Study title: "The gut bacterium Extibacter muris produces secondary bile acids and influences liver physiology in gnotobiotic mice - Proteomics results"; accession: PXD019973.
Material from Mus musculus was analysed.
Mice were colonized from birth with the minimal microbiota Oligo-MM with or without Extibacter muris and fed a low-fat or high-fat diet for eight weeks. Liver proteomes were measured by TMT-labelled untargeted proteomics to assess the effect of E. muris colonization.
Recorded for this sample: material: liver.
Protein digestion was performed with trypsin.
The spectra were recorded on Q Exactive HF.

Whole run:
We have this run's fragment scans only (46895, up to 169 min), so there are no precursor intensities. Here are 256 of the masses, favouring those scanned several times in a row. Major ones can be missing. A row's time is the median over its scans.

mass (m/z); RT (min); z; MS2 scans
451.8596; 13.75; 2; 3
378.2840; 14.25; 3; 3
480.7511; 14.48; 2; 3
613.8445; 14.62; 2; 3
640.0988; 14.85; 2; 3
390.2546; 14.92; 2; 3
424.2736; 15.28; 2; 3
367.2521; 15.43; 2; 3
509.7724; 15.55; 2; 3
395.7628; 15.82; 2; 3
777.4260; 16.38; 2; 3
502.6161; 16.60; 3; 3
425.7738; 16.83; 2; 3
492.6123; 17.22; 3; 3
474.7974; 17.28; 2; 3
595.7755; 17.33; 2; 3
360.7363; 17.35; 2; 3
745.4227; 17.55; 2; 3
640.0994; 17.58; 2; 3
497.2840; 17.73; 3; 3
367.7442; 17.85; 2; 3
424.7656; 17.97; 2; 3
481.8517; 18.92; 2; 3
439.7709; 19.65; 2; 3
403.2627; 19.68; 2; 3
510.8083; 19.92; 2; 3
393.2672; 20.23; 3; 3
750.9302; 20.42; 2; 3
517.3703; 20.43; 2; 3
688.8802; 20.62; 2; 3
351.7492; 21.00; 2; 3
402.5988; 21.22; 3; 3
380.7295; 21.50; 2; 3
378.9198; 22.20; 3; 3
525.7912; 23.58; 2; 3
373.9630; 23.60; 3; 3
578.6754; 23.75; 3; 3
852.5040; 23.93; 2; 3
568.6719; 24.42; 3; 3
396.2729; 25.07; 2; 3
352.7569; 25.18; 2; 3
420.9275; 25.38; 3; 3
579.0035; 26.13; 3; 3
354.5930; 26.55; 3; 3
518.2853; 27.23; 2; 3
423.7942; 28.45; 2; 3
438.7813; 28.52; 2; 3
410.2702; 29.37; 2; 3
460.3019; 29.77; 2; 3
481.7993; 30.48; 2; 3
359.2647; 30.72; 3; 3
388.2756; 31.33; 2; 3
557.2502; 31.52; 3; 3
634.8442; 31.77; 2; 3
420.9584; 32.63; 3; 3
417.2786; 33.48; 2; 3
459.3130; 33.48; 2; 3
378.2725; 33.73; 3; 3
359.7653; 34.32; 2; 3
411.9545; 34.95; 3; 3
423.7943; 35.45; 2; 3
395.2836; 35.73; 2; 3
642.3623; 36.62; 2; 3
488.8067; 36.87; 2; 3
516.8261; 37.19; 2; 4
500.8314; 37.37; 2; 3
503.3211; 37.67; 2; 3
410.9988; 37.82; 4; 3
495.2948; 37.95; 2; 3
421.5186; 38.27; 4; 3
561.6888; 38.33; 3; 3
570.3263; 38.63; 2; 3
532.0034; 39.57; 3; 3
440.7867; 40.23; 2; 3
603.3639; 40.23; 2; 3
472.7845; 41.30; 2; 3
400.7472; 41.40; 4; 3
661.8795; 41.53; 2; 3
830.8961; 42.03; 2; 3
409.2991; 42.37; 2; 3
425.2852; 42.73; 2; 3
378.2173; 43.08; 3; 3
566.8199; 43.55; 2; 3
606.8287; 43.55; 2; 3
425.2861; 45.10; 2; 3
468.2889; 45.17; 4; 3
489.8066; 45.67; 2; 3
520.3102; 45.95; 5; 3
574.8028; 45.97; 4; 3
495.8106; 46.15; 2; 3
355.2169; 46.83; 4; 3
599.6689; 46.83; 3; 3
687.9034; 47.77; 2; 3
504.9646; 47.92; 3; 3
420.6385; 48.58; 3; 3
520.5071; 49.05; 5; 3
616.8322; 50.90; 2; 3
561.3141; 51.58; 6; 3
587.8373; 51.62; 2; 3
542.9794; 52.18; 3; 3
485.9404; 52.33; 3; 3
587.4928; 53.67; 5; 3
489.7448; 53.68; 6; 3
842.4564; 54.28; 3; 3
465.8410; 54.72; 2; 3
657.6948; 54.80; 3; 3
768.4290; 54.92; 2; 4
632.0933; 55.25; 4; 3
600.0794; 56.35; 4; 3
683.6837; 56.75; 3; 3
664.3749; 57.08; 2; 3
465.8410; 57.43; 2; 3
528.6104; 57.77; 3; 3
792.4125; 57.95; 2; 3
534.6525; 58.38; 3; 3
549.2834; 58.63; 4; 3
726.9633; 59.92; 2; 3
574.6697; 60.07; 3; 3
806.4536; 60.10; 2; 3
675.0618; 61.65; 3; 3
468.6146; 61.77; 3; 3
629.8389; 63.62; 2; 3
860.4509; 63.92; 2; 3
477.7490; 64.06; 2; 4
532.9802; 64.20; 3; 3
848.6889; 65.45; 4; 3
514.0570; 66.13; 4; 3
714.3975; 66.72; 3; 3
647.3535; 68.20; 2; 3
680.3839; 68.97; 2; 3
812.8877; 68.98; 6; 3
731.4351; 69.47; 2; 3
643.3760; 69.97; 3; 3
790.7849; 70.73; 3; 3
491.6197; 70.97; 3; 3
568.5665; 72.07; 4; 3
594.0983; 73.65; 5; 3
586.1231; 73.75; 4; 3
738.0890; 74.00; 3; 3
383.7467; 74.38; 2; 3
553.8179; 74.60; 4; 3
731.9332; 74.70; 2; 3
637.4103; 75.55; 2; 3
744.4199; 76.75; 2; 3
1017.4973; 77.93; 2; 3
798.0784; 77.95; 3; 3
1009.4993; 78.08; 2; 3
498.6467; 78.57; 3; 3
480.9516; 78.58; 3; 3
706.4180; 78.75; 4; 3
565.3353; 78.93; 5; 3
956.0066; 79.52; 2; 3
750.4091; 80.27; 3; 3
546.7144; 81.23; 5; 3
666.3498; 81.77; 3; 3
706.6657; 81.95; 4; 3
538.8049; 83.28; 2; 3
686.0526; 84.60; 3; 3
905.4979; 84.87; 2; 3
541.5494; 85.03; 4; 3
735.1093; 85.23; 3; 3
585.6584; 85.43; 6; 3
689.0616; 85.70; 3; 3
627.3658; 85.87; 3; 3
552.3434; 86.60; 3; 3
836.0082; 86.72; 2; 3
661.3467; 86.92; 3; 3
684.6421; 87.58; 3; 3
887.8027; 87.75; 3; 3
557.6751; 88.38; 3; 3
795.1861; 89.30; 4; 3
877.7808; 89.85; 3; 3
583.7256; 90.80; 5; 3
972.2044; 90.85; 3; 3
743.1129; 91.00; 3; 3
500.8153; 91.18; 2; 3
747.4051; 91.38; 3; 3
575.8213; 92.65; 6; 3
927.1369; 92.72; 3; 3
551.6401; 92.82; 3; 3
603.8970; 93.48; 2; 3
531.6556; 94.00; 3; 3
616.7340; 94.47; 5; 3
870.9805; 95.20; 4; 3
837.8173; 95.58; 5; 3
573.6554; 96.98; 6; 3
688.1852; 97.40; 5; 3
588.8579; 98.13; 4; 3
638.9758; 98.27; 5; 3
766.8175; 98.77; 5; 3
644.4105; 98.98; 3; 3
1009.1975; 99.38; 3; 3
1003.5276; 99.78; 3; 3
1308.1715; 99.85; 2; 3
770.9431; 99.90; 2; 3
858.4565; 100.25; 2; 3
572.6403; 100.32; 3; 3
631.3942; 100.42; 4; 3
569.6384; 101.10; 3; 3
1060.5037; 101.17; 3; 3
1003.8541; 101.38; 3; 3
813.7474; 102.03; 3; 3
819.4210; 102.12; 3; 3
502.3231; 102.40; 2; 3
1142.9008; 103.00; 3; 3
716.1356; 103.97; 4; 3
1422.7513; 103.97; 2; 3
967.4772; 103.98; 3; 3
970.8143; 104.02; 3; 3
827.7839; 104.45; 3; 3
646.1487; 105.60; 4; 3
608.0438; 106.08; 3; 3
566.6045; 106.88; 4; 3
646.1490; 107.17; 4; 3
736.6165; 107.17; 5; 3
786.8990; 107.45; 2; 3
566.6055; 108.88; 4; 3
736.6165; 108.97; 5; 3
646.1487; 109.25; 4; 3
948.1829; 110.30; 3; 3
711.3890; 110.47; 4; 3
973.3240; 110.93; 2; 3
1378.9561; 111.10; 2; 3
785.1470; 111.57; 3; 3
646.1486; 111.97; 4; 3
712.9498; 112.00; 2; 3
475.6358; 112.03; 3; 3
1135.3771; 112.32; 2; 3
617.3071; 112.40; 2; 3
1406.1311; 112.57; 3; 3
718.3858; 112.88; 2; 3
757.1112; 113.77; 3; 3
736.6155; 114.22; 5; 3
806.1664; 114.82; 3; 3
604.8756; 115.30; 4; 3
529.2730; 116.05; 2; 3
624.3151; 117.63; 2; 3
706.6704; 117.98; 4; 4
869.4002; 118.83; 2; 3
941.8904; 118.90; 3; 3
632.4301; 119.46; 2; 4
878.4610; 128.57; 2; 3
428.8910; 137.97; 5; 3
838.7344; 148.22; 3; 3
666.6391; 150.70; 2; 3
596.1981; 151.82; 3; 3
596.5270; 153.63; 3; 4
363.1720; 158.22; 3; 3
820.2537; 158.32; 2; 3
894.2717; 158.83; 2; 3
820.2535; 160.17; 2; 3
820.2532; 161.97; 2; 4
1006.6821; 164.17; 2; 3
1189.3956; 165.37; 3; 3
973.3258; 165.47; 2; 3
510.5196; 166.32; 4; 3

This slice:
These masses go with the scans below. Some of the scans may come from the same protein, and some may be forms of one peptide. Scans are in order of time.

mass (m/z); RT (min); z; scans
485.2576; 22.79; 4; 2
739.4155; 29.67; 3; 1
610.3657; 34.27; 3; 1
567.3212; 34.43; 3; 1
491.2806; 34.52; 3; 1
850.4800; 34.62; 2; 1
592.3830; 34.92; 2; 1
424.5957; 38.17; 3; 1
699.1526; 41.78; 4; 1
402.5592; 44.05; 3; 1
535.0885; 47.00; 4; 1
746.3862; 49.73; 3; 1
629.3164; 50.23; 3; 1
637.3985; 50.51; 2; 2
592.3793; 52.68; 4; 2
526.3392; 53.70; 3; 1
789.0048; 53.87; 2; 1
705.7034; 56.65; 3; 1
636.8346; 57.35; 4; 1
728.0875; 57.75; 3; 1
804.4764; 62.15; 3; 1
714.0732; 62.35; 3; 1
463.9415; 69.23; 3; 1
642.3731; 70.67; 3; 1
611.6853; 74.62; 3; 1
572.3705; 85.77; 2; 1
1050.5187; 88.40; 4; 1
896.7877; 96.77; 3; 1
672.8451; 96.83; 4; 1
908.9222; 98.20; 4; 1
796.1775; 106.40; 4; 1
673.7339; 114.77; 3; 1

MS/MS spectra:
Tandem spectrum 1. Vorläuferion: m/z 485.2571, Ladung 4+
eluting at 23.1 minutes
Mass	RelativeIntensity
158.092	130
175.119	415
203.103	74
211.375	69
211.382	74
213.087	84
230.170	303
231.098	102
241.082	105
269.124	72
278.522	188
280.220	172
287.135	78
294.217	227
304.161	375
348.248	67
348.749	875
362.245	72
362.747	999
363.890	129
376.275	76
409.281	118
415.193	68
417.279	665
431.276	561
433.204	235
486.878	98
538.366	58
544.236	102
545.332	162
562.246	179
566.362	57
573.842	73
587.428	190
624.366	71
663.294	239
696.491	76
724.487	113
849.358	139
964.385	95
Ion assignments:
175.119  y1 +R
304.161  y2 +E
433.204  y3 +E
562.246  y4 +E
663.294  y5 +T
849.358  y7 +GE
964.385  y8 +D
587.428  b1 +(+229.16)-K(+229.16)
294.217  b1++
724.487  b2 +H
362.747  b2++
431.276  b3++ +H
545.332  b5++ +LD
363.890  b5+++
573.842  b6++ +G
158.092  y1-NH3
287.135  y2-NH3
415.193  y3-H2O
544.236  y4-H2O
696.491  a2
203.103  int ET-CO
213.087  int ET-H2O
231.098  int ET
230.170  whole tag
Interpretation: (+229.16)-K(+229.16)HHLDGETEEER
Confidence: 0.99

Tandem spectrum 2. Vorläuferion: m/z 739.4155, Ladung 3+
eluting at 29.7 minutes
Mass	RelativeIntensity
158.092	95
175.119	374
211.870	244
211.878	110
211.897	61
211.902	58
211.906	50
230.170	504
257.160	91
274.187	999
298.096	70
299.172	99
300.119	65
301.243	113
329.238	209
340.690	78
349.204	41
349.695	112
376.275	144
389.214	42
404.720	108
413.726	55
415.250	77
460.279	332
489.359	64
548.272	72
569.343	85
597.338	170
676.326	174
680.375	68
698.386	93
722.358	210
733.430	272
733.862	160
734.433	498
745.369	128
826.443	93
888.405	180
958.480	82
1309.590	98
Ion assignments: none made
Interpretation: no reliable match

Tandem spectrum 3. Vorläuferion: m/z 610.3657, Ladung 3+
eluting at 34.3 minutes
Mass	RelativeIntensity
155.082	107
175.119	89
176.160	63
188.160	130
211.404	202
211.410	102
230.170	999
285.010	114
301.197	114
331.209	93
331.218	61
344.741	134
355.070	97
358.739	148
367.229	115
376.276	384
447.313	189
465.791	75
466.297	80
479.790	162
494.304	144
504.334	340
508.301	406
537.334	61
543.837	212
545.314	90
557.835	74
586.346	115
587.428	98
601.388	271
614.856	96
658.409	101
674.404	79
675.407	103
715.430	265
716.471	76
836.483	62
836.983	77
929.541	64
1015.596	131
Ion assignments:
376.276  y1 +K(+229.16)
447.313  y2 +A
504.334  y3 +G
601.388  y4 +P
301.197  y4++
658.409  y5 +G
715.430  y6 +G
587.428  b1 +(+229.16)-K(+229.16)
716.471  b2 +E
358.739  b2++
479.790  b6++
1015.596  b7 +G
508.301  b7++
557.835  b8++ +V
586.346  b9++ +G
614.856  b10++ +G
155.082  int GP
230.170  whole tag
Interpretation: (+229.16)-K(+229.16)EAGGGGVGGPGAK(+229.16)
Confidence: 0.99

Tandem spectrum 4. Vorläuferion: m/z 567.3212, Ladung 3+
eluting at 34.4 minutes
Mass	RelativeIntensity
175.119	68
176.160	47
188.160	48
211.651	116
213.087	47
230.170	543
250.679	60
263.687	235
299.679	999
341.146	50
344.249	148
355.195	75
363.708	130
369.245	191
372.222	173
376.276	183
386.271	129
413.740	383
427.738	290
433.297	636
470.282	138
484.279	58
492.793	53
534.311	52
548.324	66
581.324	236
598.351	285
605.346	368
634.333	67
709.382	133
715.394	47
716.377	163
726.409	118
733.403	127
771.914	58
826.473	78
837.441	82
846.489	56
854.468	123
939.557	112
Ion assignments:
376.276  y1 +K(+229.16)
433.297  y2 +G
548.324  y3 +D
605.346  y4 +G
733.403  y5 +Q
846.489  y6 +L
386.271  b1 +(+229.16)-R
598.351  b3 +PD
299.679  b3++
726.409  b4 +Q
363.708  b4++
854.468  b5 +Q
427.738  b5++
484.279  b6++ +L
634.333  b9++ +QGD
715.394  y5-H2O
716.377  y5-NH3
581.324  b3-NH3
709.382  b4-NH3
355.195  b4-NH3++
837.441  b5-NH3
826.473  a5
213.087  int PD
341.146  int PDQ
230.170  whole tag
Interpretation: (+229.16)-RPDQQLQGDGK(+229.16)
Confidence: 0.99

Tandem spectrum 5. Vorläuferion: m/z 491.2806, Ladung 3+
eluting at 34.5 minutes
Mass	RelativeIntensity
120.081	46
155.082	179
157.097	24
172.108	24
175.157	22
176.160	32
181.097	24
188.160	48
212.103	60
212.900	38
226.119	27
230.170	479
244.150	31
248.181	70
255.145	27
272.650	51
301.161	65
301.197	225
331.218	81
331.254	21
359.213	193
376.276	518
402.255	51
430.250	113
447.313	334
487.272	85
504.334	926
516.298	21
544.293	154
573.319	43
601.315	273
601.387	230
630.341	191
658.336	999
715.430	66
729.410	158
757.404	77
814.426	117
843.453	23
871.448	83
Compared with scan 3, the neutral mass is about 357.26 Da lighter. Shared peaks include that scan's y1, y2, y3, y4, y4++ and y6. Moved by the same mass: that scan's b2 to 359.213 (b1 here), b7 to 658.336 (b6 here).
Ion assignments:
376.276  y1 +K(+229.16)
447.313  y2 +A
504.334  y3 +G
601.387  y4 +P
301.197  y4++
715.430  y6 +GG
359.213  b1 +(+229.16)-E
430.250  b2 +A
487.272  b3 +G
544.293  b4 +G
601.315  b5 +G
658.336  b6 +G
757.404  b7 +V
814.426  b8 +G
871.448  b9 +G
331.218  a1
402.255  a2
516.298  a4
573.319  a5
630.341  a6
729.410  a7
843.453  a9
155.082  int GP
157.097  int GV
212.103  int GGP
226.119  int PGA
230.170  whole tag
Interpretation: (+229.16)-EAGGGGVGGPGAK(+229.16)
Confidence: 0.99

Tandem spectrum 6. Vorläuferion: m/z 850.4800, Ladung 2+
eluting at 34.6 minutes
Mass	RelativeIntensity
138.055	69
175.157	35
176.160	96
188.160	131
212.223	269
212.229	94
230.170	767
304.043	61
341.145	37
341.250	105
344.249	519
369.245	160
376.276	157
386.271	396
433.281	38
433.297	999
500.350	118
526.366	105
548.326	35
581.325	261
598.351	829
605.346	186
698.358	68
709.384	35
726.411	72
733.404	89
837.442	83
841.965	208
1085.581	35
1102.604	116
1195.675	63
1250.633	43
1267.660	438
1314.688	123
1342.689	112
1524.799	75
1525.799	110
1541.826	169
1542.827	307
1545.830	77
Same neutral mass as scan 4, at another charge and at about the same time. The peaks in common include that scan's b1, b3, b4, y1, y2, y3, y4 and y5.
Ion assignments:
376.276  y1 +K(+229.16)
433.297  y2 +G
548.326  y3 +D
605.346  y4 +G
733.404  y5 +Q
1102.604  y8 +QQL
1314.688  y10 +PD
386.271  b1 +(+229.16)-R
598.351  b3 +PD
726.411  b4 +Q
1267.660  b9
1085.581  y8-NH3
581.325  b3-NH3
709.384  b4-NH3
837.442  b5-NH3
1250.633  b9-NH3
841.965  parent-NH3++
341.145  int PDQ
230.170  whole tag
Interpretation: (+229.16)-RPDQQLQGDGK(+229.16)
Confidence: 0.99

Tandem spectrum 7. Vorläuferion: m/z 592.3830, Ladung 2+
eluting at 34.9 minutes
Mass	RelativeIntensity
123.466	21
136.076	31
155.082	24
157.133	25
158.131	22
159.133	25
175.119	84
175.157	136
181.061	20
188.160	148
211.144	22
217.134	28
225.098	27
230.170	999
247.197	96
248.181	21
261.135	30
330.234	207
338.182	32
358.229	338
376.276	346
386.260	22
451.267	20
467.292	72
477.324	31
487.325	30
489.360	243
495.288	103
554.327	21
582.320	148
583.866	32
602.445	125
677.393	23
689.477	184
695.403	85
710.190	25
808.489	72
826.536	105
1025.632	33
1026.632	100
Ion assignments:
376.276  y1 +K(+229.16)
489.360  y2 +I
602.445  y3 +L
689.477  y4 +S
826.536  y5 +H
358.229  b2 +(+229.16)-AG
495.288  b3 +H
582.320  b4 +S
695.403  b5 +L
808.489  b6 +I
677.393  b5-H2O
330.234  a2
467.292  a3
554.327  a4
583.866  parent-NH3++
225.098  int HS
338.182  int HSL
451.267  int HSLI
230.170  whole tag
Interpretation: (+229.16)-AGHSLIK(+229.16)
Confidence: 0.99

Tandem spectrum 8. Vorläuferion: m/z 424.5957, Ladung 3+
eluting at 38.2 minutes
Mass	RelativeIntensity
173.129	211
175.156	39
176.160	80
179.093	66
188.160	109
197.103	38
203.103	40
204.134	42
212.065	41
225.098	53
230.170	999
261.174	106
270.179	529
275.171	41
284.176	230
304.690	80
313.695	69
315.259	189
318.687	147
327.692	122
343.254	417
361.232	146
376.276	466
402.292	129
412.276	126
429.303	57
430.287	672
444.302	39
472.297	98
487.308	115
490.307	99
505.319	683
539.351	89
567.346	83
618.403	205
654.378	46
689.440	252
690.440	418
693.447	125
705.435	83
Ion assignments:
376.276  y1 +K(+229.16)
505.319  y2 +E
618.403  y3 +I
705.435  y4 +S
343.254  b1 +(+229.16)-L
430.287  b2 +S
567.346  b3 +H
284.176  b3++
654.378  b4 +S
327.692  b4++
487.308  y2-H2O
412.276  b2-H2O
275.171  b3-H2O++
318.687  b4-H2O++
315.259  a1
402.292  a2
539.351  a3
197.103  int SH-CO
225.098  int SH
230.170  whole tag
Interpretation: (+229.16)-LSHSIEK(+229.16)
Confidence: 0.99

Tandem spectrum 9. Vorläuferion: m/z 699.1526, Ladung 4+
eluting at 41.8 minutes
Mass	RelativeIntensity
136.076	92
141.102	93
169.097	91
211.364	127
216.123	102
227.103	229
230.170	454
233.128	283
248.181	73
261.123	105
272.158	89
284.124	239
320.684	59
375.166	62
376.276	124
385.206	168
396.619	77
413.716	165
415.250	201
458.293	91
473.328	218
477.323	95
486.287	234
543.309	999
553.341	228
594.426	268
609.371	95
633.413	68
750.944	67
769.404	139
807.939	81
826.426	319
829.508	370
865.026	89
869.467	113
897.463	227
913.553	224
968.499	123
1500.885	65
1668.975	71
Ion assignments:
376.276  y1 +K(+229.16)
473.328  y2 +P
594.426  y4++ +K(+229.16)K(+229.16)
396.619  y4+++
829.508  y8++
553.341  y8+++
865.026  y9++ +A
913.553  y10++ +P
609.371  y10+++
415.250  b2 +(+229.16)-GQ
486.287  b3 +A
543.309  b4 +G
769.404  b6 +PE
826.426  b7 +G
897.463  b8 +A
968.499  b9 +A
458.293  a3
869.467  a8
141.102  int AP-CO
169.097  int AP
227.103  int PE
284.124  int GPE
230.170  whole tag
Interpretation: (+229.16)-GQAGPEGAAPAPEEDK(+229.16)K(+229.16)PK(+229.16)
Confidence: 0.99

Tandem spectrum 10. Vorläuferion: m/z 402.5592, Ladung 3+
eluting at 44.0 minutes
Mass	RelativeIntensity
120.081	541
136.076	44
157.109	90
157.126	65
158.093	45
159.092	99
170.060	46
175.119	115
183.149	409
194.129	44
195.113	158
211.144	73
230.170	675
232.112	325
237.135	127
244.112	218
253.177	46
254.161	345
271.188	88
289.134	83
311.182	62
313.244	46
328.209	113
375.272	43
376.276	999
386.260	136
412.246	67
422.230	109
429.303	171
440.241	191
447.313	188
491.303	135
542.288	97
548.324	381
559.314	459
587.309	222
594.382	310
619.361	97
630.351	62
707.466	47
Ion assignments:
376.276  y1 +K(+229.16)
491.303  y2 +D
548.324  y3 +G
619.361  y4 +A
254.161  b2 +RP
440.241  b3 +W
587.309  b4 +F
237.135  b2-NH3
422.230  b3-H2O
412.246  a3
559.314  a4
120.081  immonium F
159.092  immonium W
230.170  whole tag
Interpretation: RPWFAGDK(+229.16)
Confidence: 0.99

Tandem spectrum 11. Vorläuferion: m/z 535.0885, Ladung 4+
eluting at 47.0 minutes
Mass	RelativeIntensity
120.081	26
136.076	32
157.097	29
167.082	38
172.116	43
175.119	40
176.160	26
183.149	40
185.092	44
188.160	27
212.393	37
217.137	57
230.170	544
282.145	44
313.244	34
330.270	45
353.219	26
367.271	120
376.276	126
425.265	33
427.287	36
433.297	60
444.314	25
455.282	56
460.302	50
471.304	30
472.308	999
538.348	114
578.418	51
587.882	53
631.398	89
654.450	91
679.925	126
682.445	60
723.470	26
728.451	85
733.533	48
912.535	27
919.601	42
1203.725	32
Ion assignments:
376.276  y1 +K(+229.16)
733.533  y2 +K(+229.16)
367.271  y2++
919.601  y4 +AD
460.302  y4++
538.348  y6++ +GV
587.882  y7++ +V
631.398  y8++ +S
679.925  y9++ +P
728.451  y10++ +P
472.308  b2 +K(+229.16)N
682.445  b4 +PL
455.282  b2-NH3
330.270  a1
444.314  a2
654.450  a4
157.097  int VG
167.082  int PS-H2O
185.092  int PS
282.145  int PPS
230.170  whole tag
Interpretation: K(+229.16)NPLPPSVGVADK(+229.16)K(+229.16)
Confidence: 0.98

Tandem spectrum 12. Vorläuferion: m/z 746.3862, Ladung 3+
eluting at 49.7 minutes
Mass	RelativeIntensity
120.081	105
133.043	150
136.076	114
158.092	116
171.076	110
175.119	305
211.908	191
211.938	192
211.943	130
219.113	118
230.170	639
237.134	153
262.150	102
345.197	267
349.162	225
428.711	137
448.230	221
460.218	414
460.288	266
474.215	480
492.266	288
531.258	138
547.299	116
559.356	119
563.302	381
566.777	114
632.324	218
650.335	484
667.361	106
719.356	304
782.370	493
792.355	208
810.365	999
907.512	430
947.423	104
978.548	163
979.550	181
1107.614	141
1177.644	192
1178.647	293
Ion assignments:
175.119  y1 +R
262.150  y2 +S
460.288  y4 +VV
559.356  y5 +V
907.512  y8 +PNH
978.548  y9 +A
1177.644  y11 +AQ
345.197  b1 +(+229.16)-D
492.266  b2 +F
563.302  b3 +A
650.335  b4 +S
810.365  b5 +C(+57.02)
947.423  b6 +H
474.215  b6++
158.092  y1-NH3
632.324  b4-H2O
792.355  b5-H2O
782.370  a5
219.113  int FA
237.134  int HV
349.162  int PNH
448.230  int PNHV
547.299  int PNHVV
120.081  immonium F
133.043  immonium C(cam)
230.170  whole tag
979.550  y9 isotope
Interpretation: (+229.16)-DFASC(+57.02)HLAQAPNHVVVSR
Confidence: 0.99

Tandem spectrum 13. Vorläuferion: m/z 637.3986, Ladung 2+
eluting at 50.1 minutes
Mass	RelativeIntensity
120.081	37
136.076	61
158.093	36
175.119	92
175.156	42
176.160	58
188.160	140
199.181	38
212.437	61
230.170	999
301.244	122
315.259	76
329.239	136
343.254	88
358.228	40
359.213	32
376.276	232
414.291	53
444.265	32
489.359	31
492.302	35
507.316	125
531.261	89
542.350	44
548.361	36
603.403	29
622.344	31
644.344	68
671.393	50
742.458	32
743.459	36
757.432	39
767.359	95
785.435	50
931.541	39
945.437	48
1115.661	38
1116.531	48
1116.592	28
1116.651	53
Ion assignments:
376.276  y1 +K(+229.16)
489.359  y2 +L
603.403  y3 +N
931.541  y6 +AQE
343.254  b1 +(+229.16)-L
414.291  b2 +A
542.350  b3 +Q
671.393  b4 +E
785.435  b5 +N
315.259  a1
230.170  whole tag
Interpretation: (+229.16)-LAQENLK(+229.16)
Confidence: 0.99

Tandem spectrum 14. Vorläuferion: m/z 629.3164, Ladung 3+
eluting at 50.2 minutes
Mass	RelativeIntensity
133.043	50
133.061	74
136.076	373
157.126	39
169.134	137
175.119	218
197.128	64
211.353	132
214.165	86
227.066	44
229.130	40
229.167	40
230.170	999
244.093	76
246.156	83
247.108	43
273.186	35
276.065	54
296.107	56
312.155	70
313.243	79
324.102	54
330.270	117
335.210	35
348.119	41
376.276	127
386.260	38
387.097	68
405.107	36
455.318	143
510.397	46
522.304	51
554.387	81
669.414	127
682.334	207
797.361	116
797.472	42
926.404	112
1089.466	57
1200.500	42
Ion assignments:
175.119  y1 +R
246.156  y2 +A
522.304  y4 +YL
682.334  y5 +C(+57.02)
797.361  y6 +D
926.404  y7 +E
1089.466  y8 +Y
455.318  b2 +K(+229.16)P
554.387  b3 +V
669.414  b4 +D
335.210  b4++
797.472  b5 +Q
229.130  y2-NH3
1200.500  y9-NH3
330.270  a1
169.134  int PV-CO
197.128  int PV
244.093  int DQ
276.065  int DC(+57.02)
296.107  int C(+57.02)Y-CO
312.155  int PVD
324.102  int C(+57.02)Y
387.097  int EDC(+57.02)-H2O
405.107  int EDC(+57.02)
133.043  immonium C(cam)
136.076  immonium Y
230.170  whole tag
Interpretation: K(+229.16)PVDQYEDC(+57.02)YLAR
Confidence: 0.98

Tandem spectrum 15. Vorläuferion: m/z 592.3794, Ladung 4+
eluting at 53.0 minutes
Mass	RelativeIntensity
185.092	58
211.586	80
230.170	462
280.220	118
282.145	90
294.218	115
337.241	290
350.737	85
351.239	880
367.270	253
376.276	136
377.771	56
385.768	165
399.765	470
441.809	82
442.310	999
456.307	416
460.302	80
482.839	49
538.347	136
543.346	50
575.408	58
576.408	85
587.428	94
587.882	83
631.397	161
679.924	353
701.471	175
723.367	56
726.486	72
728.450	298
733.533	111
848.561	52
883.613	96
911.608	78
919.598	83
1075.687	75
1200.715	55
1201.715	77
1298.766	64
Against scan 11, the neutral mass is about 229.16 Da heavier. Recurring here: that scan's y2++, y4, y4++, y6++, y7++, y8++, y9++ and y10++. Moved by the same mass: scan 11's b2 to 701.471, b4 to 911.608.
Ion assignments:
376.276  y1 +K(+229.16)
733.533  y2 +K(+229.16)
367.270  y2++
848.561  y3 +D
919.598  y4 +A
460.302  y4++
1075.687  y6 +GV
538.347  y6++
587.882  y7++ +V
631.397  y8++ +S
679.924  y9++ +P
728.450  y10++ +P
587.428  b1 +(+229.16)-K(+229.16)
294.218  b1++
701.471  b2 +N
351.239  b2++
399.765  b3++ +P
911.608  b4 +L
456.307  b4++
883.613  a4
185.092  int PS
282.145  int PPS
230.170  whole tag
Interpretation: (+229.16)-K(+229.16)NPLPPSVGVADK(+229.16)K(+229.16)
Confidence: 0.99

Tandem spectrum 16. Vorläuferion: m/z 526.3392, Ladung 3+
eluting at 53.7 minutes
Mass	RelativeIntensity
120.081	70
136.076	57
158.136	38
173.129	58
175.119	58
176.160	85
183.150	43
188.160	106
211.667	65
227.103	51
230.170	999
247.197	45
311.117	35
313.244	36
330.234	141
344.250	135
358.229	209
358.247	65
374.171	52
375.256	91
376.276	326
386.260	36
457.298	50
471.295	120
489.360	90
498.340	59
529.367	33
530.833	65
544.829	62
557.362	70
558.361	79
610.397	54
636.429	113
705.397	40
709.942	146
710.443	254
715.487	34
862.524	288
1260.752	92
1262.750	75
Ion assignments:
376.276  y1 +K(+229.16)
489.360  y2 +L
636.429  y3 +F
862.524  y5 +PE
610.397  y6++ +K(+229.16)
358.229  b1 +(+229.16)-Q
715.487  b2 +K(+229.16)
358.247  b2++
471.295  b4++ +PE
544.829  b5++ +F
330.234  a1
374.171  int PEF
120.081  immonium F
230.170  whole tag
Interpretation: (+229.16)-QK(+229.16)PEFLK(+229.16)
Confidence: 0.99

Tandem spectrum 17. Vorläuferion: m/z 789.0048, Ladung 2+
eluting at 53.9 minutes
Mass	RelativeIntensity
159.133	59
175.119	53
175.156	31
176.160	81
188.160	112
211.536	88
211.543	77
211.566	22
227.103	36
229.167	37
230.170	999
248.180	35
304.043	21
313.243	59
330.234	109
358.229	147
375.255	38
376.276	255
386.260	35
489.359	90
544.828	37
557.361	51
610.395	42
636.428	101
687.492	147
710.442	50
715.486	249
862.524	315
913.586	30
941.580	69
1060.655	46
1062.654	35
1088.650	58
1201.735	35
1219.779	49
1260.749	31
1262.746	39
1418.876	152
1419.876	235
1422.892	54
Same neutral mass as scan 16, in a different charge state and at about the same time. The peaks in common include that scan's b1, b2, b5++, y1, y2, y3, y5 and y6++.
Ion assignments:
376.276  y1 +K(+229.16)
489.359  y2 +L
636.428  y3 +F
862.524  y5 +PE
1219.779  y6 +K(+229.16)
610.395  y6++
358.229  b1 +(+229.16)-Q
715.486  b2 +K(+229.16)
941.580  b4 +PE
1088.650  b5 +F
544.828  b5++
1201.735  b6 +L
330.234  a1
687.492  a2
913.586  a4
1060.655  a5
227.103  int PE
230.170  whole tag
Interpretation: (+229.16)-QK(+229.16)PEFLK(+229.16)
Confidence: 0.99

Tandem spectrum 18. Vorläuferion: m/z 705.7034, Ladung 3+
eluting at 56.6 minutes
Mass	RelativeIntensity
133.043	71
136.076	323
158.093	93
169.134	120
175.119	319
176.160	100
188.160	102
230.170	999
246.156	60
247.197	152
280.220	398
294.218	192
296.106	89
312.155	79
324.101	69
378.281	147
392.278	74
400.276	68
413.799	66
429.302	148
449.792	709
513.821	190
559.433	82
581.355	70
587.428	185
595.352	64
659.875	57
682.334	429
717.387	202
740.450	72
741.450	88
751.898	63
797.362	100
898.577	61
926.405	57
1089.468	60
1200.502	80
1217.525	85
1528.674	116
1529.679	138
Relative to scan 14, the neutral mass is about 229.16 Da heavier. Shared peaks include scan 14's y1, y2, y5, y6, y7 and y8. Moved by the same mass, divided by the ion's charge: that scan's b4 to 898.577, b4++ to 449.792.
Ion assignments:
175.119  y1 +R
246.156  y2 +A
682.334  y5 +C(+57.02)YL
797.362  y6 +D
926.405  y7 +E
1089.468  y8 +Y
1217.525  y9 +Q
1528.674  y12 +PVD
587.428  b1 +(+229.16)-K(+229.16)
294.218  b1++
392.278  b3++ +PV
898.577  b4 +D
449.792  b4++
513.821  b5++ +Q
595.352  b6++ +Y
659.875  b7++ +E
717.387  b8++ +D
158.093  y1-NH3
1200.502  y9-NH3
559.433  a1
296.106  int C(+57.02)Y-CO
312.155  int PVD
324.101  int C(+57.02)Y
133.043  immonium C(cam)
136.076  immonium Y
230.170  whole tag
1529.679  y12 isotope
Interpretation: (+229.16)-K(+229.16)PVDQYEDC(+57.02)YLAR
Confidence: 0.99

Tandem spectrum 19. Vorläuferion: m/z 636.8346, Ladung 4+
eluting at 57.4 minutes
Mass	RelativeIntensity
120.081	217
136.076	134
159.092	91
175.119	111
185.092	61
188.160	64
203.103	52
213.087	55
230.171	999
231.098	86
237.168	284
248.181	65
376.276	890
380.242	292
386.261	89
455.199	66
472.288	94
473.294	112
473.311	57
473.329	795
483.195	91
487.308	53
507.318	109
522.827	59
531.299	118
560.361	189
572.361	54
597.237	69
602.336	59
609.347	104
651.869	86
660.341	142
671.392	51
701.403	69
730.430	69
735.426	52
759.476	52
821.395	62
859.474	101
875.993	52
Ion assignments:
376.276  y1 +K(+229.16)
473.329  y2 +P
237.168  y2++
560.361  y3 +S
483.195  b6
597.237  b7 +N
821.395  b14++
671.392  y4-H2O
455.199  a6
185.092  int SP
203.103  int TE-CO
213.087  int TE-H2O
231.098  int TE
473.294  int K(+229.16)D
572.361  int VK(+229.16)D
602.336  int K(+229.16)DE
701.403  int VK(+229.16)DE
159.092  immonium W
230.171  whole tag
Interpretation: GGSGSHNWGTVK(+229.16)DELTESPK(+229.16)
Confidence: 0.90

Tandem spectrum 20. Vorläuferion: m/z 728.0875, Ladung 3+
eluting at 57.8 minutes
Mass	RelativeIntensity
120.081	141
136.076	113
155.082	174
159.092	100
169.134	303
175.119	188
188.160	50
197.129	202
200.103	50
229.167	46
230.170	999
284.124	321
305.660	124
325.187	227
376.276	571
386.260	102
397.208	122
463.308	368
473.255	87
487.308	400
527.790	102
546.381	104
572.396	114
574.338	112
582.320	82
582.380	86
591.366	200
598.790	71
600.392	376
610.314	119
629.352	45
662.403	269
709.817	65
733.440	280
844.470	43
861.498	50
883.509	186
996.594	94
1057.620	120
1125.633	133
Ion assignments:
376.276  y1 +K(+229.16)
463.308  y2 +S
591.366  y3 +Q
662.403  y4 +A
733.440  y5 +A
861.498  y6 +Q
1057.620  y8 +PV
487.308  b2 +EK(+229.16)
600.392  b3 +L
883.509  b6 +PGE
996.594  b7 +L
1125.633  b8 +E
574.338  y3-NH3
844.470  y6-NH3
582.380  b3-H2O
572.396  a3
155.082  int PG
169.134  int PV-CO
197.129  int PV
200.103  int QA
284.124  int PGE
325.187  int PVQ
397.208  int LPGE
230.170  whole tag
Interpretation: EK(+229.16)LPGELEPVQAAQSK(+229.16)
Confidence: 0.99

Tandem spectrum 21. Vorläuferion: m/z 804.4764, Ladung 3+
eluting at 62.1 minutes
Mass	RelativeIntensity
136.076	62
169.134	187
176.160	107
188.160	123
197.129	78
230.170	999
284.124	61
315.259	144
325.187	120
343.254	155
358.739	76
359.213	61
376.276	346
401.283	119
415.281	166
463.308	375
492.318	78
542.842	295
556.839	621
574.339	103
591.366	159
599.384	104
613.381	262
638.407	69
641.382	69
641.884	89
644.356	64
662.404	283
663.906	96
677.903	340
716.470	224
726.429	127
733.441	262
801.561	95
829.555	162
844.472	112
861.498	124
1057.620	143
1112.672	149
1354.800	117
Against scan 20, the neutral mass is about 229.17 Da heavier. Shared peaks include that scan's y1, y2, y3, y4, y5, y6 and y8. Moved by the same mass: that scan's b2 to 716.470, b3 to 829.555, b6 to 1112.672, b8 to 1354.800.
Ion assignments:
376.276  y1 +K(+229.16)
463.308  y2 +S
591.366  y3 +Q
662.404  y4 +A
733.441  y5 +A
861.498  y6 +Q
1057.620  y8 +PV
359.213  b1 +(+229.16)-E
716.470  b2 +K(+229.16)
358.739  b2++
829.555  b3 +L
415.281  b3++
492.318  b5++ +PG
1112.672  b6 +E
556.839  b6++
613.381  b7++ +L
1354.800  b8 +E
677.903  b8++
726.429  b9++ +P
574.339  y3-NH3
844.472  y6-NH3
801.561  a3
169.134  int PV-CO
197.129  int PV
284.124  int PGE
325.187  int PVQ
230.170  whole tag
Interpretation: (+229.16)-EK(+229.16)LPGELEPVQAAQSK(+229.16)
Confidence: 0.99

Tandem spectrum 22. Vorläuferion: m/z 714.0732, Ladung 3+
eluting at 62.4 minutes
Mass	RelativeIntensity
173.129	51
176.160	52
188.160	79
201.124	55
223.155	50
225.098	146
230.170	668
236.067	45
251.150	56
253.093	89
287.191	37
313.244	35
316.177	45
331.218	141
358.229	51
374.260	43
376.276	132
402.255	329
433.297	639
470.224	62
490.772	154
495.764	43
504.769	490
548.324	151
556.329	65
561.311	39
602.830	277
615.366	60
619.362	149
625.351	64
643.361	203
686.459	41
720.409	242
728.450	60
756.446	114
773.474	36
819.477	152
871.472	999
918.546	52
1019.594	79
Ion assignments:
376.276  y1 +K(+229.16)
433.297  y2 +G
548.324  y3 +D
619.362  y4 +A
720.409  y5 +T
819.477  y6 +V
918.546  y7 +V
1019.594  y8 +T
331.218  b1 +(+229.16)-T
402.255  b2 +A
556.329  b4 +PG
643.361  b5 +S
756.446  b6 +L
871.472  b7 +D
504.769  b8++ +H
561.311  b9++ +I
625.351  b5-H2O
495.764  b8-H2O++
602.830  b10-H2O++
374.260  a2
615.366  a5
728.450  a6
173.129  int SL-CO
201.124  int SL
223.155  int HI-CO
225.098  int DH-CO
251.150  int HI
253.093  int DH
470.224  int PGSLD
230.170  whole tag
Interpretation: (+229.16)-TAPGSLDHITVVTADGK(+229.16)
Confidence: 0.99

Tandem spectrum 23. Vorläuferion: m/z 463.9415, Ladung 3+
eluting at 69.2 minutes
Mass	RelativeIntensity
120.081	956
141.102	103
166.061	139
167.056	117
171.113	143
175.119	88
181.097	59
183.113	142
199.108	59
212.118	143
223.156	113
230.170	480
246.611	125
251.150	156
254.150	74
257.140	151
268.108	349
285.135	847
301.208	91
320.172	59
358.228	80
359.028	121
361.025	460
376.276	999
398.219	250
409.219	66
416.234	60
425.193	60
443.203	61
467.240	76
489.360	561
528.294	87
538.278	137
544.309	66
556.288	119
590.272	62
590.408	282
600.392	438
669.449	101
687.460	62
Ion assignments:
376.276  y1 +K(+229.16)
489.360  y2 +L
590.408  y3 +T
687.460  y4 +P
285.135  b2 +FH
398.219  b3 +I
556.288  b5 +SA
669.449  y4-H2O
467.240  b4-H2O
538.278  b5-H2O
257.140  a2
528.294  a5
171.113  int PT-CO
181.097  int PT-H2O
199.108  int PT
223.156  int HI-CO
251.150  int HI
409.219  int HISA
120.081  immonium F
230.170  whole tag
Interpretation: FHISAFPTLK(+229.16)
Confidence: 0.99

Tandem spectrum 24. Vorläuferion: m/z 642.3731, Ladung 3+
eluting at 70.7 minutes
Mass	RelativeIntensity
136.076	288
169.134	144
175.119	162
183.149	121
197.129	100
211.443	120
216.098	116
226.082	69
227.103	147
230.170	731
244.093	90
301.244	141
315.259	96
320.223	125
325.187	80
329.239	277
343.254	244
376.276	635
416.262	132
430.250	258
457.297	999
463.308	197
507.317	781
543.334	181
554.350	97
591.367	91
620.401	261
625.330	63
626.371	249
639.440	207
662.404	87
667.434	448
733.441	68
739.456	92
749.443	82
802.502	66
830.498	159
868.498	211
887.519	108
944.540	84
Against scan 20, the neutral mass is about 257.14 Da lighter. Shared peaks include that scan's y1, y2, y3, y4 and y5. Moved by the same mass: that scan's b3 to 343.254 (b1 here), b6 to 626.371 (b4 here), b7 to 739.456 (b5 here), b8 to 868.498 (b6 here).
Ion assignments:
376.276  y1 +K(+229.16)
463.308  y2 +S
591.367  y3 +Q
662.404  y4 +A
733.441  y5 +A
343.254  b1 +(+229.16)-L
626.371  b4 +PGE
739.456  b5 +L
868.498  b6 +E
315.259  a1
325.187  int PVQ
230.170  whole tag
Interpretation: (+229.16)-LPGELEPVQAAQSK(+229.16)
Confidence: 0.99

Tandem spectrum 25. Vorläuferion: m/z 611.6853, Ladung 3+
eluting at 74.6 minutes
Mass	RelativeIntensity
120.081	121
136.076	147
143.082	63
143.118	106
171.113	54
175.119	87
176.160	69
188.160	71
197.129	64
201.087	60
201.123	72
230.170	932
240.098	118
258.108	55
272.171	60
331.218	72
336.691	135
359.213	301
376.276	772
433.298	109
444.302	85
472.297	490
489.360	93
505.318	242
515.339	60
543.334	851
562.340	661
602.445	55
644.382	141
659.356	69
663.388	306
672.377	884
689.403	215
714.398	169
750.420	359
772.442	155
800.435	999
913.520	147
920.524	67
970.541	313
Ion assignments:
376.276  y1 +K(+229.16)
505.318  y2 +E
562.340  y3 +G
663.388  y4 +T
750.420  y5 +S
920.524  y7 +GL
359.213  b1 +(+229.16)-E
472.297  b2 +L
543.334  b3 +A
672.377  b4 +E
800.435  b5 +Q
913.520  b6 +L
970.541  b7 +G
331.218  a1
444.302  a2
515.339  a3
644.382  a4
772.442  a5
143.118  int LG-CO
171.113  int LG
201.087  int AE
201.123  int LS
240.098  int EQ-H2O
258.108  int EQ
230.170  whole tag
Interpretation: (+229.16)-ELAEQLGLSTGEK(+229.16)
Confidence: 0.99

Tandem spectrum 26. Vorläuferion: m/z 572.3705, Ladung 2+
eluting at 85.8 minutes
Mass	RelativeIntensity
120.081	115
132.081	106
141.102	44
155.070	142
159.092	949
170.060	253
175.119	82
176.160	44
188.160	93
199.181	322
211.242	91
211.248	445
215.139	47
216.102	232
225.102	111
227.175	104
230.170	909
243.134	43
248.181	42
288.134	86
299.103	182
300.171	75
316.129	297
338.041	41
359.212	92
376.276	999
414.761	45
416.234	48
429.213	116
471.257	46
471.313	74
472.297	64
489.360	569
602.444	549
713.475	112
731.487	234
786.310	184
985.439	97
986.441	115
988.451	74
Ion assignments:
376.276  y1 +K(+229.16)
489.360  y2 +I
602.444  y3 +L
731.487  y4 +E
227.175  b2 +II
713.475  y4-H2O
199.181  a2
215.139  int EL-CO
243.134  int EL
288.134  int WE-CO
300.171  int IW
316.129  int WE
429.213  int IWE
159.092  immonium W
230.170  whole tag
Interpretation: IIWELIK(+229.16)
Confidence: 0.50
Alternative assignments: LIWEILK(+229.16), probability 0.50
These differ only by I and L, which have the same mass.

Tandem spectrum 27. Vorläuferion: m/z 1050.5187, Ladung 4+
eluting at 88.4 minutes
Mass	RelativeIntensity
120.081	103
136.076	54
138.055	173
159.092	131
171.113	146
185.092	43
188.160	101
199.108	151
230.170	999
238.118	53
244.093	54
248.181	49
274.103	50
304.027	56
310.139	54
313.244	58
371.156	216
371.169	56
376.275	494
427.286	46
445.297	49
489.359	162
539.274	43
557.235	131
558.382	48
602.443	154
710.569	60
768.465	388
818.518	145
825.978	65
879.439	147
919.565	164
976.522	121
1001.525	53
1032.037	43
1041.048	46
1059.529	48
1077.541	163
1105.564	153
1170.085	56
Ion assignments:
376.275  y1 +K(+229.16)
489.359  y2 +L
602.443  y3 +L
818.518  y5 +SE
919.565  y6 +T
768.465  y9++ +K(+229.16)C(+57.02)V
825.978  y10++ +D
976.522  y13++ +GED
1041.048  y14++ +E
1105.564  y15++ +E
1170.085  y16++ +E
199.108  b2 +PT
371.156  b4 +GD
1077.541  b8
539.274  b8++
1032.037  y14-H2O++
238.118  b3-H2O
1059.529  b8-H2O
171.113  a2
185.092  int PS
244.093  int DQ
274.103  int TGD
371.169  int PSW
427.286  int SK(+229.16)-H2O
445.297  int SK(+229.16)
557.235  int PSWAD
120.081  immonium F
159.092  immonium W
230.170  whole tag
Interpretation: PTGDFDSK(+229.16)PSWADQVEEEGEDDK(+229.16)C(+57.02)VTSELLK(+229.16)
Confidence: 0.90

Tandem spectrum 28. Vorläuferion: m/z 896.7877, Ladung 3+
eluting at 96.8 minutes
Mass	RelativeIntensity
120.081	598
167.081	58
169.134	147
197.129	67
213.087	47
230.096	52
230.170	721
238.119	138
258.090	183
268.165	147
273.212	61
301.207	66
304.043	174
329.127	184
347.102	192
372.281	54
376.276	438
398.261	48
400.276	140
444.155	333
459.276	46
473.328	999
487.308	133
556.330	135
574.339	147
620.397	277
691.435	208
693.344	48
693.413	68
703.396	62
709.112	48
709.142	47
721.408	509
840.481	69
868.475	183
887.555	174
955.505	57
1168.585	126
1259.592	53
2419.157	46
Ion assignments:
376.276  y1 +K(+229.16)
473.328  y2 +P
620.397  y3 +F
691.435  y4 +A
887.555  y6 +PV
301.207  b1 +(+229.16)-A
400.276  b2 +V
487.308  b3 +S
574.339  b4 +S
721.408  b5 +F
868.475  b6 +F
955.505  b7 +S
1259.592  b10 +GSC(+57.02)
556.330  b4-H2O
703.396  b5-H2O
273.212  a1
372.281  a2
693.413  a5
840.481  a6
169.134  int VP-CO
197.129  int VP
213.087  int DP
230.096  int PC(+57.02)-CO
258.090  int PC(+57.02)
268.165  int PVA
329.127  int PC(+57.02)A
347.102  int C(+57.02)AD
444.155  int PC(+57.02)AD
120.081  immonium F
230.170  whole tag
Interpretation: (+229.16)-AVSSFFSGSC(+57.02)VPC(+57.02)ADPVAFPK(+229.16)
Confidence: 0.99

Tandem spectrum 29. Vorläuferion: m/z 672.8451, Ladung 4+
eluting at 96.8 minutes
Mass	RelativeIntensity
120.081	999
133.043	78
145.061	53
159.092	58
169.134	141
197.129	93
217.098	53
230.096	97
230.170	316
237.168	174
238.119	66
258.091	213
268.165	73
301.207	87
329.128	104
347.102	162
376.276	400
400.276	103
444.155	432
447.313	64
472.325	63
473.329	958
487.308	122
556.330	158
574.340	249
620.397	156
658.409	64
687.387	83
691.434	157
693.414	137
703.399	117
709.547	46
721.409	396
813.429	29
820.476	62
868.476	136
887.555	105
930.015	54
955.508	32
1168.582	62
Same neutral mass as scan 28, at another charge and at about the same time. Shared peaks include that scan's b5, b6, b7, y1, y2, y3, y4 and y6.
Ion assignments:
376.276  y1 +K(+229.16)
473.329  y2 +P
237.168  y2++
620.397  y3 +F
691.434  y4 +A
887.555  y6 +PV
301.207  b1 +(+229.16)-A
400.276  b2 +V
487.308  b3 +S
574.340  b4 +S
721.409  b5 +F
868.476  b6 +F
955.508  b7 +S
556.330  b4-H2O
703.399  b5-H2O
693.414  a5
145.061  int SG
169.134  int VP-CO
197.129  int VP
230.096  int PC(+57.02)-CO
258.091  int PC(+57.02)
268.165  int PVA
329.128  int PC(+57.02)A
347.102  int C(+57.02)AD
444.155  int PC(+57.02)AD
120.081  immonium F
133.043  immonium C(cam)
230.170  whole tag
Interpretation: (+229.16)-AVSSFFSGSC(+57.02)VPC(+57.02)ADPVAFPK(+229.16)
Confidence: 0.99

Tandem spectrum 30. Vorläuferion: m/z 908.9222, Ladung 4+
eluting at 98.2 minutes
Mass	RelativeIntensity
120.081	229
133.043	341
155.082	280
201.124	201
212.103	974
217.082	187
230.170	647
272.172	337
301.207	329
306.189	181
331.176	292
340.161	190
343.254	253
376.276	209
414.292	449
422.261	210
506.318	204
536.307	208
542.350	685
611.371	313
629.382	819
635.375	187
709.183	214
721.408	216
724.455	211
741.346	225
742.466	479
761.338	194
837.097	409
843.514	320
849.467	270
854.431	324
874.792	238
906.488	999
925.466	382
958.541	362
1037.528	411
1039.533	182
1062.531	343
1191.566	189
Ion assignments:
272.172  y2 +PR
741.346  y6
854.431  y7 +L
925.466  y8 +A
1062.531  y9 +H
1191.566  y10 +E
301.207  b1 +(+229.16)-A
414.292  b2 +I
542.350  b3 +Q
629.382  b4 +S
742.466  b5 +L
843.514  b6 +T
958.541  b7 +D
611.371  b4-H2O
724.455  b5-H2O
201.124  int SL
217.082  int TD
133.043  immonium C(cam)
230.170  whole tag
Interpretation: (+229.16)-AIQSLTDTC(+57.02)SDDLSVVTDC(+57.02)MEHALTAC(+57.02)HPR
Confidence: 0.90

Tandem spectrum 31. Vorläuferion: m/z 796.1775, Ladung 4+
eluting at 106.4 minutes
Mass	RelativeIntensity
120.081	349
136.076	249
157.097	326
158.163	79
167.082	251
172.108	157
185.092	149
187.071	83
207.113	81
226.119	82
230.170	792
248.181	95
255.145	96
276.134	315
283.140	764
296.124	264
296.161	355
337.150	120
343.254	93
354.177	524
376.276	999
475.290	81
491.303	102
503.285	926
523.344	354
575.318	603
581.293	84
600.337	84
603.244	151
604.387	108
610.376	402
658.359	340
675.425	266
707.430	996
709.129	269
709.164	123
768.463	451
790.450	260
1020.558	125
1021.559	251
Ion assignments:
376.276  y1 +K(+229.16)
523.344  y2 +F
610.376  y3 +S
707.430  y4 +P
1020.558  y7 +PSE
658.359  y10++ +PPT
343.254  b1 +(+229.16)-L
503.285  b2 +C(+57.02)
600.337  b3 +P
475.290  a2
283.140  int PGQ
296.161  int PPT
354.177  int PGQA
120.081  immonium F
230.170  whole tag
Interpretation: (+229.16)-LC(+57.02)PPVPGQALMGMVVSPPTPSEPSFK(+229.16)
Confidence: 0.90

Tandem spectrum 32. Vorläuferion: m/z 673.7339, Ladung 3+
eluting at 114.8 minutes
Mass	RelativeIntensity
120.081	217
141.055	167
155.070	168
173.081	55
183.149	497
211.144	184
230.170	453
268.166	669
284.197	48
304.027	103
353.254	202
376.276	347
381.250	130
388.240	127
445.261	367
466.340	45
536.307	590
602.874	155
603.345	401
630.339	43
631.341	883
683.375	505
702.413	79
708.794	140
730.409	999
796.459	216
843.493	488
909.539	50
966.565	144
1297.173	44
Ion assignments:
376.276  y1 +K(+229.16)
536.307  y2 +C(+57.02)
683.375  y3 +F
796.459  y4 +L
909.539  y5 +L
966.565  y6 +G
388.240  b2 +(+229.16)-SA
445.261  b3 +G
631.341  b4 +W
730.409  b5 +V
843.493  b6 +I
603.345  a4
702.413  a5
183.149  int IP-CO
211.144  int IP
268.166  int PIG
284.197  int IGL
381.250  int IPIG
120.081  immonium F
230.170  whole tag
Interpretation: (+229.16)-SAGWVIPIGLLFC(+57.02)K(+229.16)
Confidence: 0.99

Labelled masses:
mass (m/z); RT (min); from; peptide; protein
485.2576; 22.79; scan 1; (+229.16)-K(+229.16)HHLDGETEEER; Gstm1
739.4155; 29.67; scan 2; unlabelled; -
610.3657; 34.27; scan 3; (+229.16)-K(+229.16)EAGGGGVGGPGAK(+229.16); Serbp1
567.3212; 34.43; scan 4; (+229.16)-RPDQQLQGDGK(+229.16); Serbp1
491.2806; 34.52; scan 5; (+229.16)-EAGGGGVGGPGAK(+229.16); Serbp1
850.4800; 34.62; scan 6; (+229.16)-RPDQQLQGDGK(+229.16); Serbp1
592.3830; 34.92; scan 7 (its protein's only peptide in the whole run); (+229.16)-AGHSLIK(+229.16); Myo1b (rests on one peptide)
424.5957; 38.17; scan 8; (+229.16)-LSHSIEK(+229.16); Rdh7
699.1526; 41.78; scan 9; (+229.16)-GQAGPEGAAPAPEEDK(+229.16)K(+229.16)PK(+229.16); Hyou1
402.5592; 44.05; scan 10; RPWFAGDK(+229.16); Gstm1 (or a close relative)
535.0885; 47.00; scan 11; K(+229.16)NPLPPSVGVADK(+229.16)K(+229.16); Serbp1
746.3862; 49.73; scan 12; (+229.16)-DFASC(+57.02)HLAQAPNHVVVSR; Tf
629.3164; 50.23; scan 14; K(+229.16)PVDQYEDC(+57.02)YLAR; Tf
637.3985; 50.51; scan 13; (+229.16)-LAQENLK(+229.16); Apoa5
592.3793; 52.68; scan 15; (+229.16)-K(+229.16)NPLPPSVGVADK(+229.16)K(+229.16); Serbp1
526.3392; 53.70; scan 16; (+229.16)-QK(+229.16)PEFLK(+229.16); Gstm1 (or a close relative)
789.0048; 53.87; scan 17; (+229.16)-QK(+229.16)PEFLK(+229.16); Gstm1 (or a close relative)
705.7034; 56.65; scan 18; (+229.16)-K(+229.16)PVDQYEDC(+57.02)YLAR; Tf
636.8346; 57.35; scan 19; GGSGSHNWGTVK(+229.16)DELTESPK(+229.16); Serbp1
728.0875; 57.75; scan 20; EK(+229.16)LPGELEPVQAAQSK(+229.16); Eif3g
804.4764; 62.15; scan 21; (+229.16)-EK(+229.16)LPGELEPVQAAQSK(+229.16); Eif3g
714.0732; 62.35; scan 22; (+229.16)-TAPGSLDHITVVTADGK(+229.16); Mrrf
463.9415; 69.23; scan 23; FHISAFPTLK(+229.16); Pdia5
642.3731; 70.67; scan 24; (+229.16)-LPGELEPVQAAQSK(+229.16); Eif3g
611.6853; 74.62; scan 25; (+229.16)-ELAEQLGLSTGEK(+229.16); Eif3g
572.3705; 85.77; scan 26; IIWELIK(+229.16) (I or L uncertain); Tf (or a close relative)
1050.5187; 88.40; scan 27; PTGDFDSK(+229.16)PSWADQVEEEGEDDK(+229.16)C(+57.02)VTSELLK(+229.16); Eif3g
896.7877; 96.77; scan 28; (+229.16)-AVSSFFSGSC(+57.02)VPC(+57.02)ADPVAFPK(+229.16); Tf
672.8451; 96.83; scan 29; (+229.16)-AVSSFFSGSC(+57.02)VPC(+57.02)ADPVAFPK(+229.16); Tf
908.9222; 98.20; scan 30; (+229.16)-AIQSLTDTC(+57.02)SDDLSVVTDC(+57.02)MEHALTAC(+57.02)HPR; Rdh7
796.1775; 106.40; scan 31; (+229.16)-LC(+57.02)PPVPGQALMGMVVSPPTPSEPSFK(+229.16); Gpt
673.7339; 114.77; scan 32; (+229.16)-SAGWVIPIGLLFC(+57.02)K(+229.16); Tf

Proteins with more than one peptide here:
- Scans 1, 10, 16 and 17: 3 peptides of Glutathione S-transferase Mu 1 (Gstm1, P10649). These scans cover residues 83-94, 123-129 and 145-152 of its 218 residues. 2 of the peptides could also come from a close relative.
- Scans 3, 4, 5, 6, 11, 15 and 19: 5 peptides of SERPINE1 mRNA-binding protein 1 (Serbp1, Q9CY58). These scans cover residues 39-52, 79-92, 112-122 and 217-236 of its 407 residues.
- Scans 8 and 30: 2 peptides of Retinol dehydrogenase 7 (Rdh7, O88451). These scans cover residues 218-224 and 248-277 of its 316 residues.
- Scans 12, 14, 18, 26, 28, 29 and 32: 5 peptides of Serotransferrin (Tf, Q921I1). These scans cover residues 144-157, 168-188, 252-264, 281-287 and 593-610 of its 697 residues. 1 of the peptides could also come from a close relative.
- Scans 20, 21, 24, 25 and 27: 4 peptides of Eukaryotic translation initiation factor 3 subunit G (Eif3g, Q9Z1D1). These scans cover residues 2-32 and 181-209 of its 320 residues.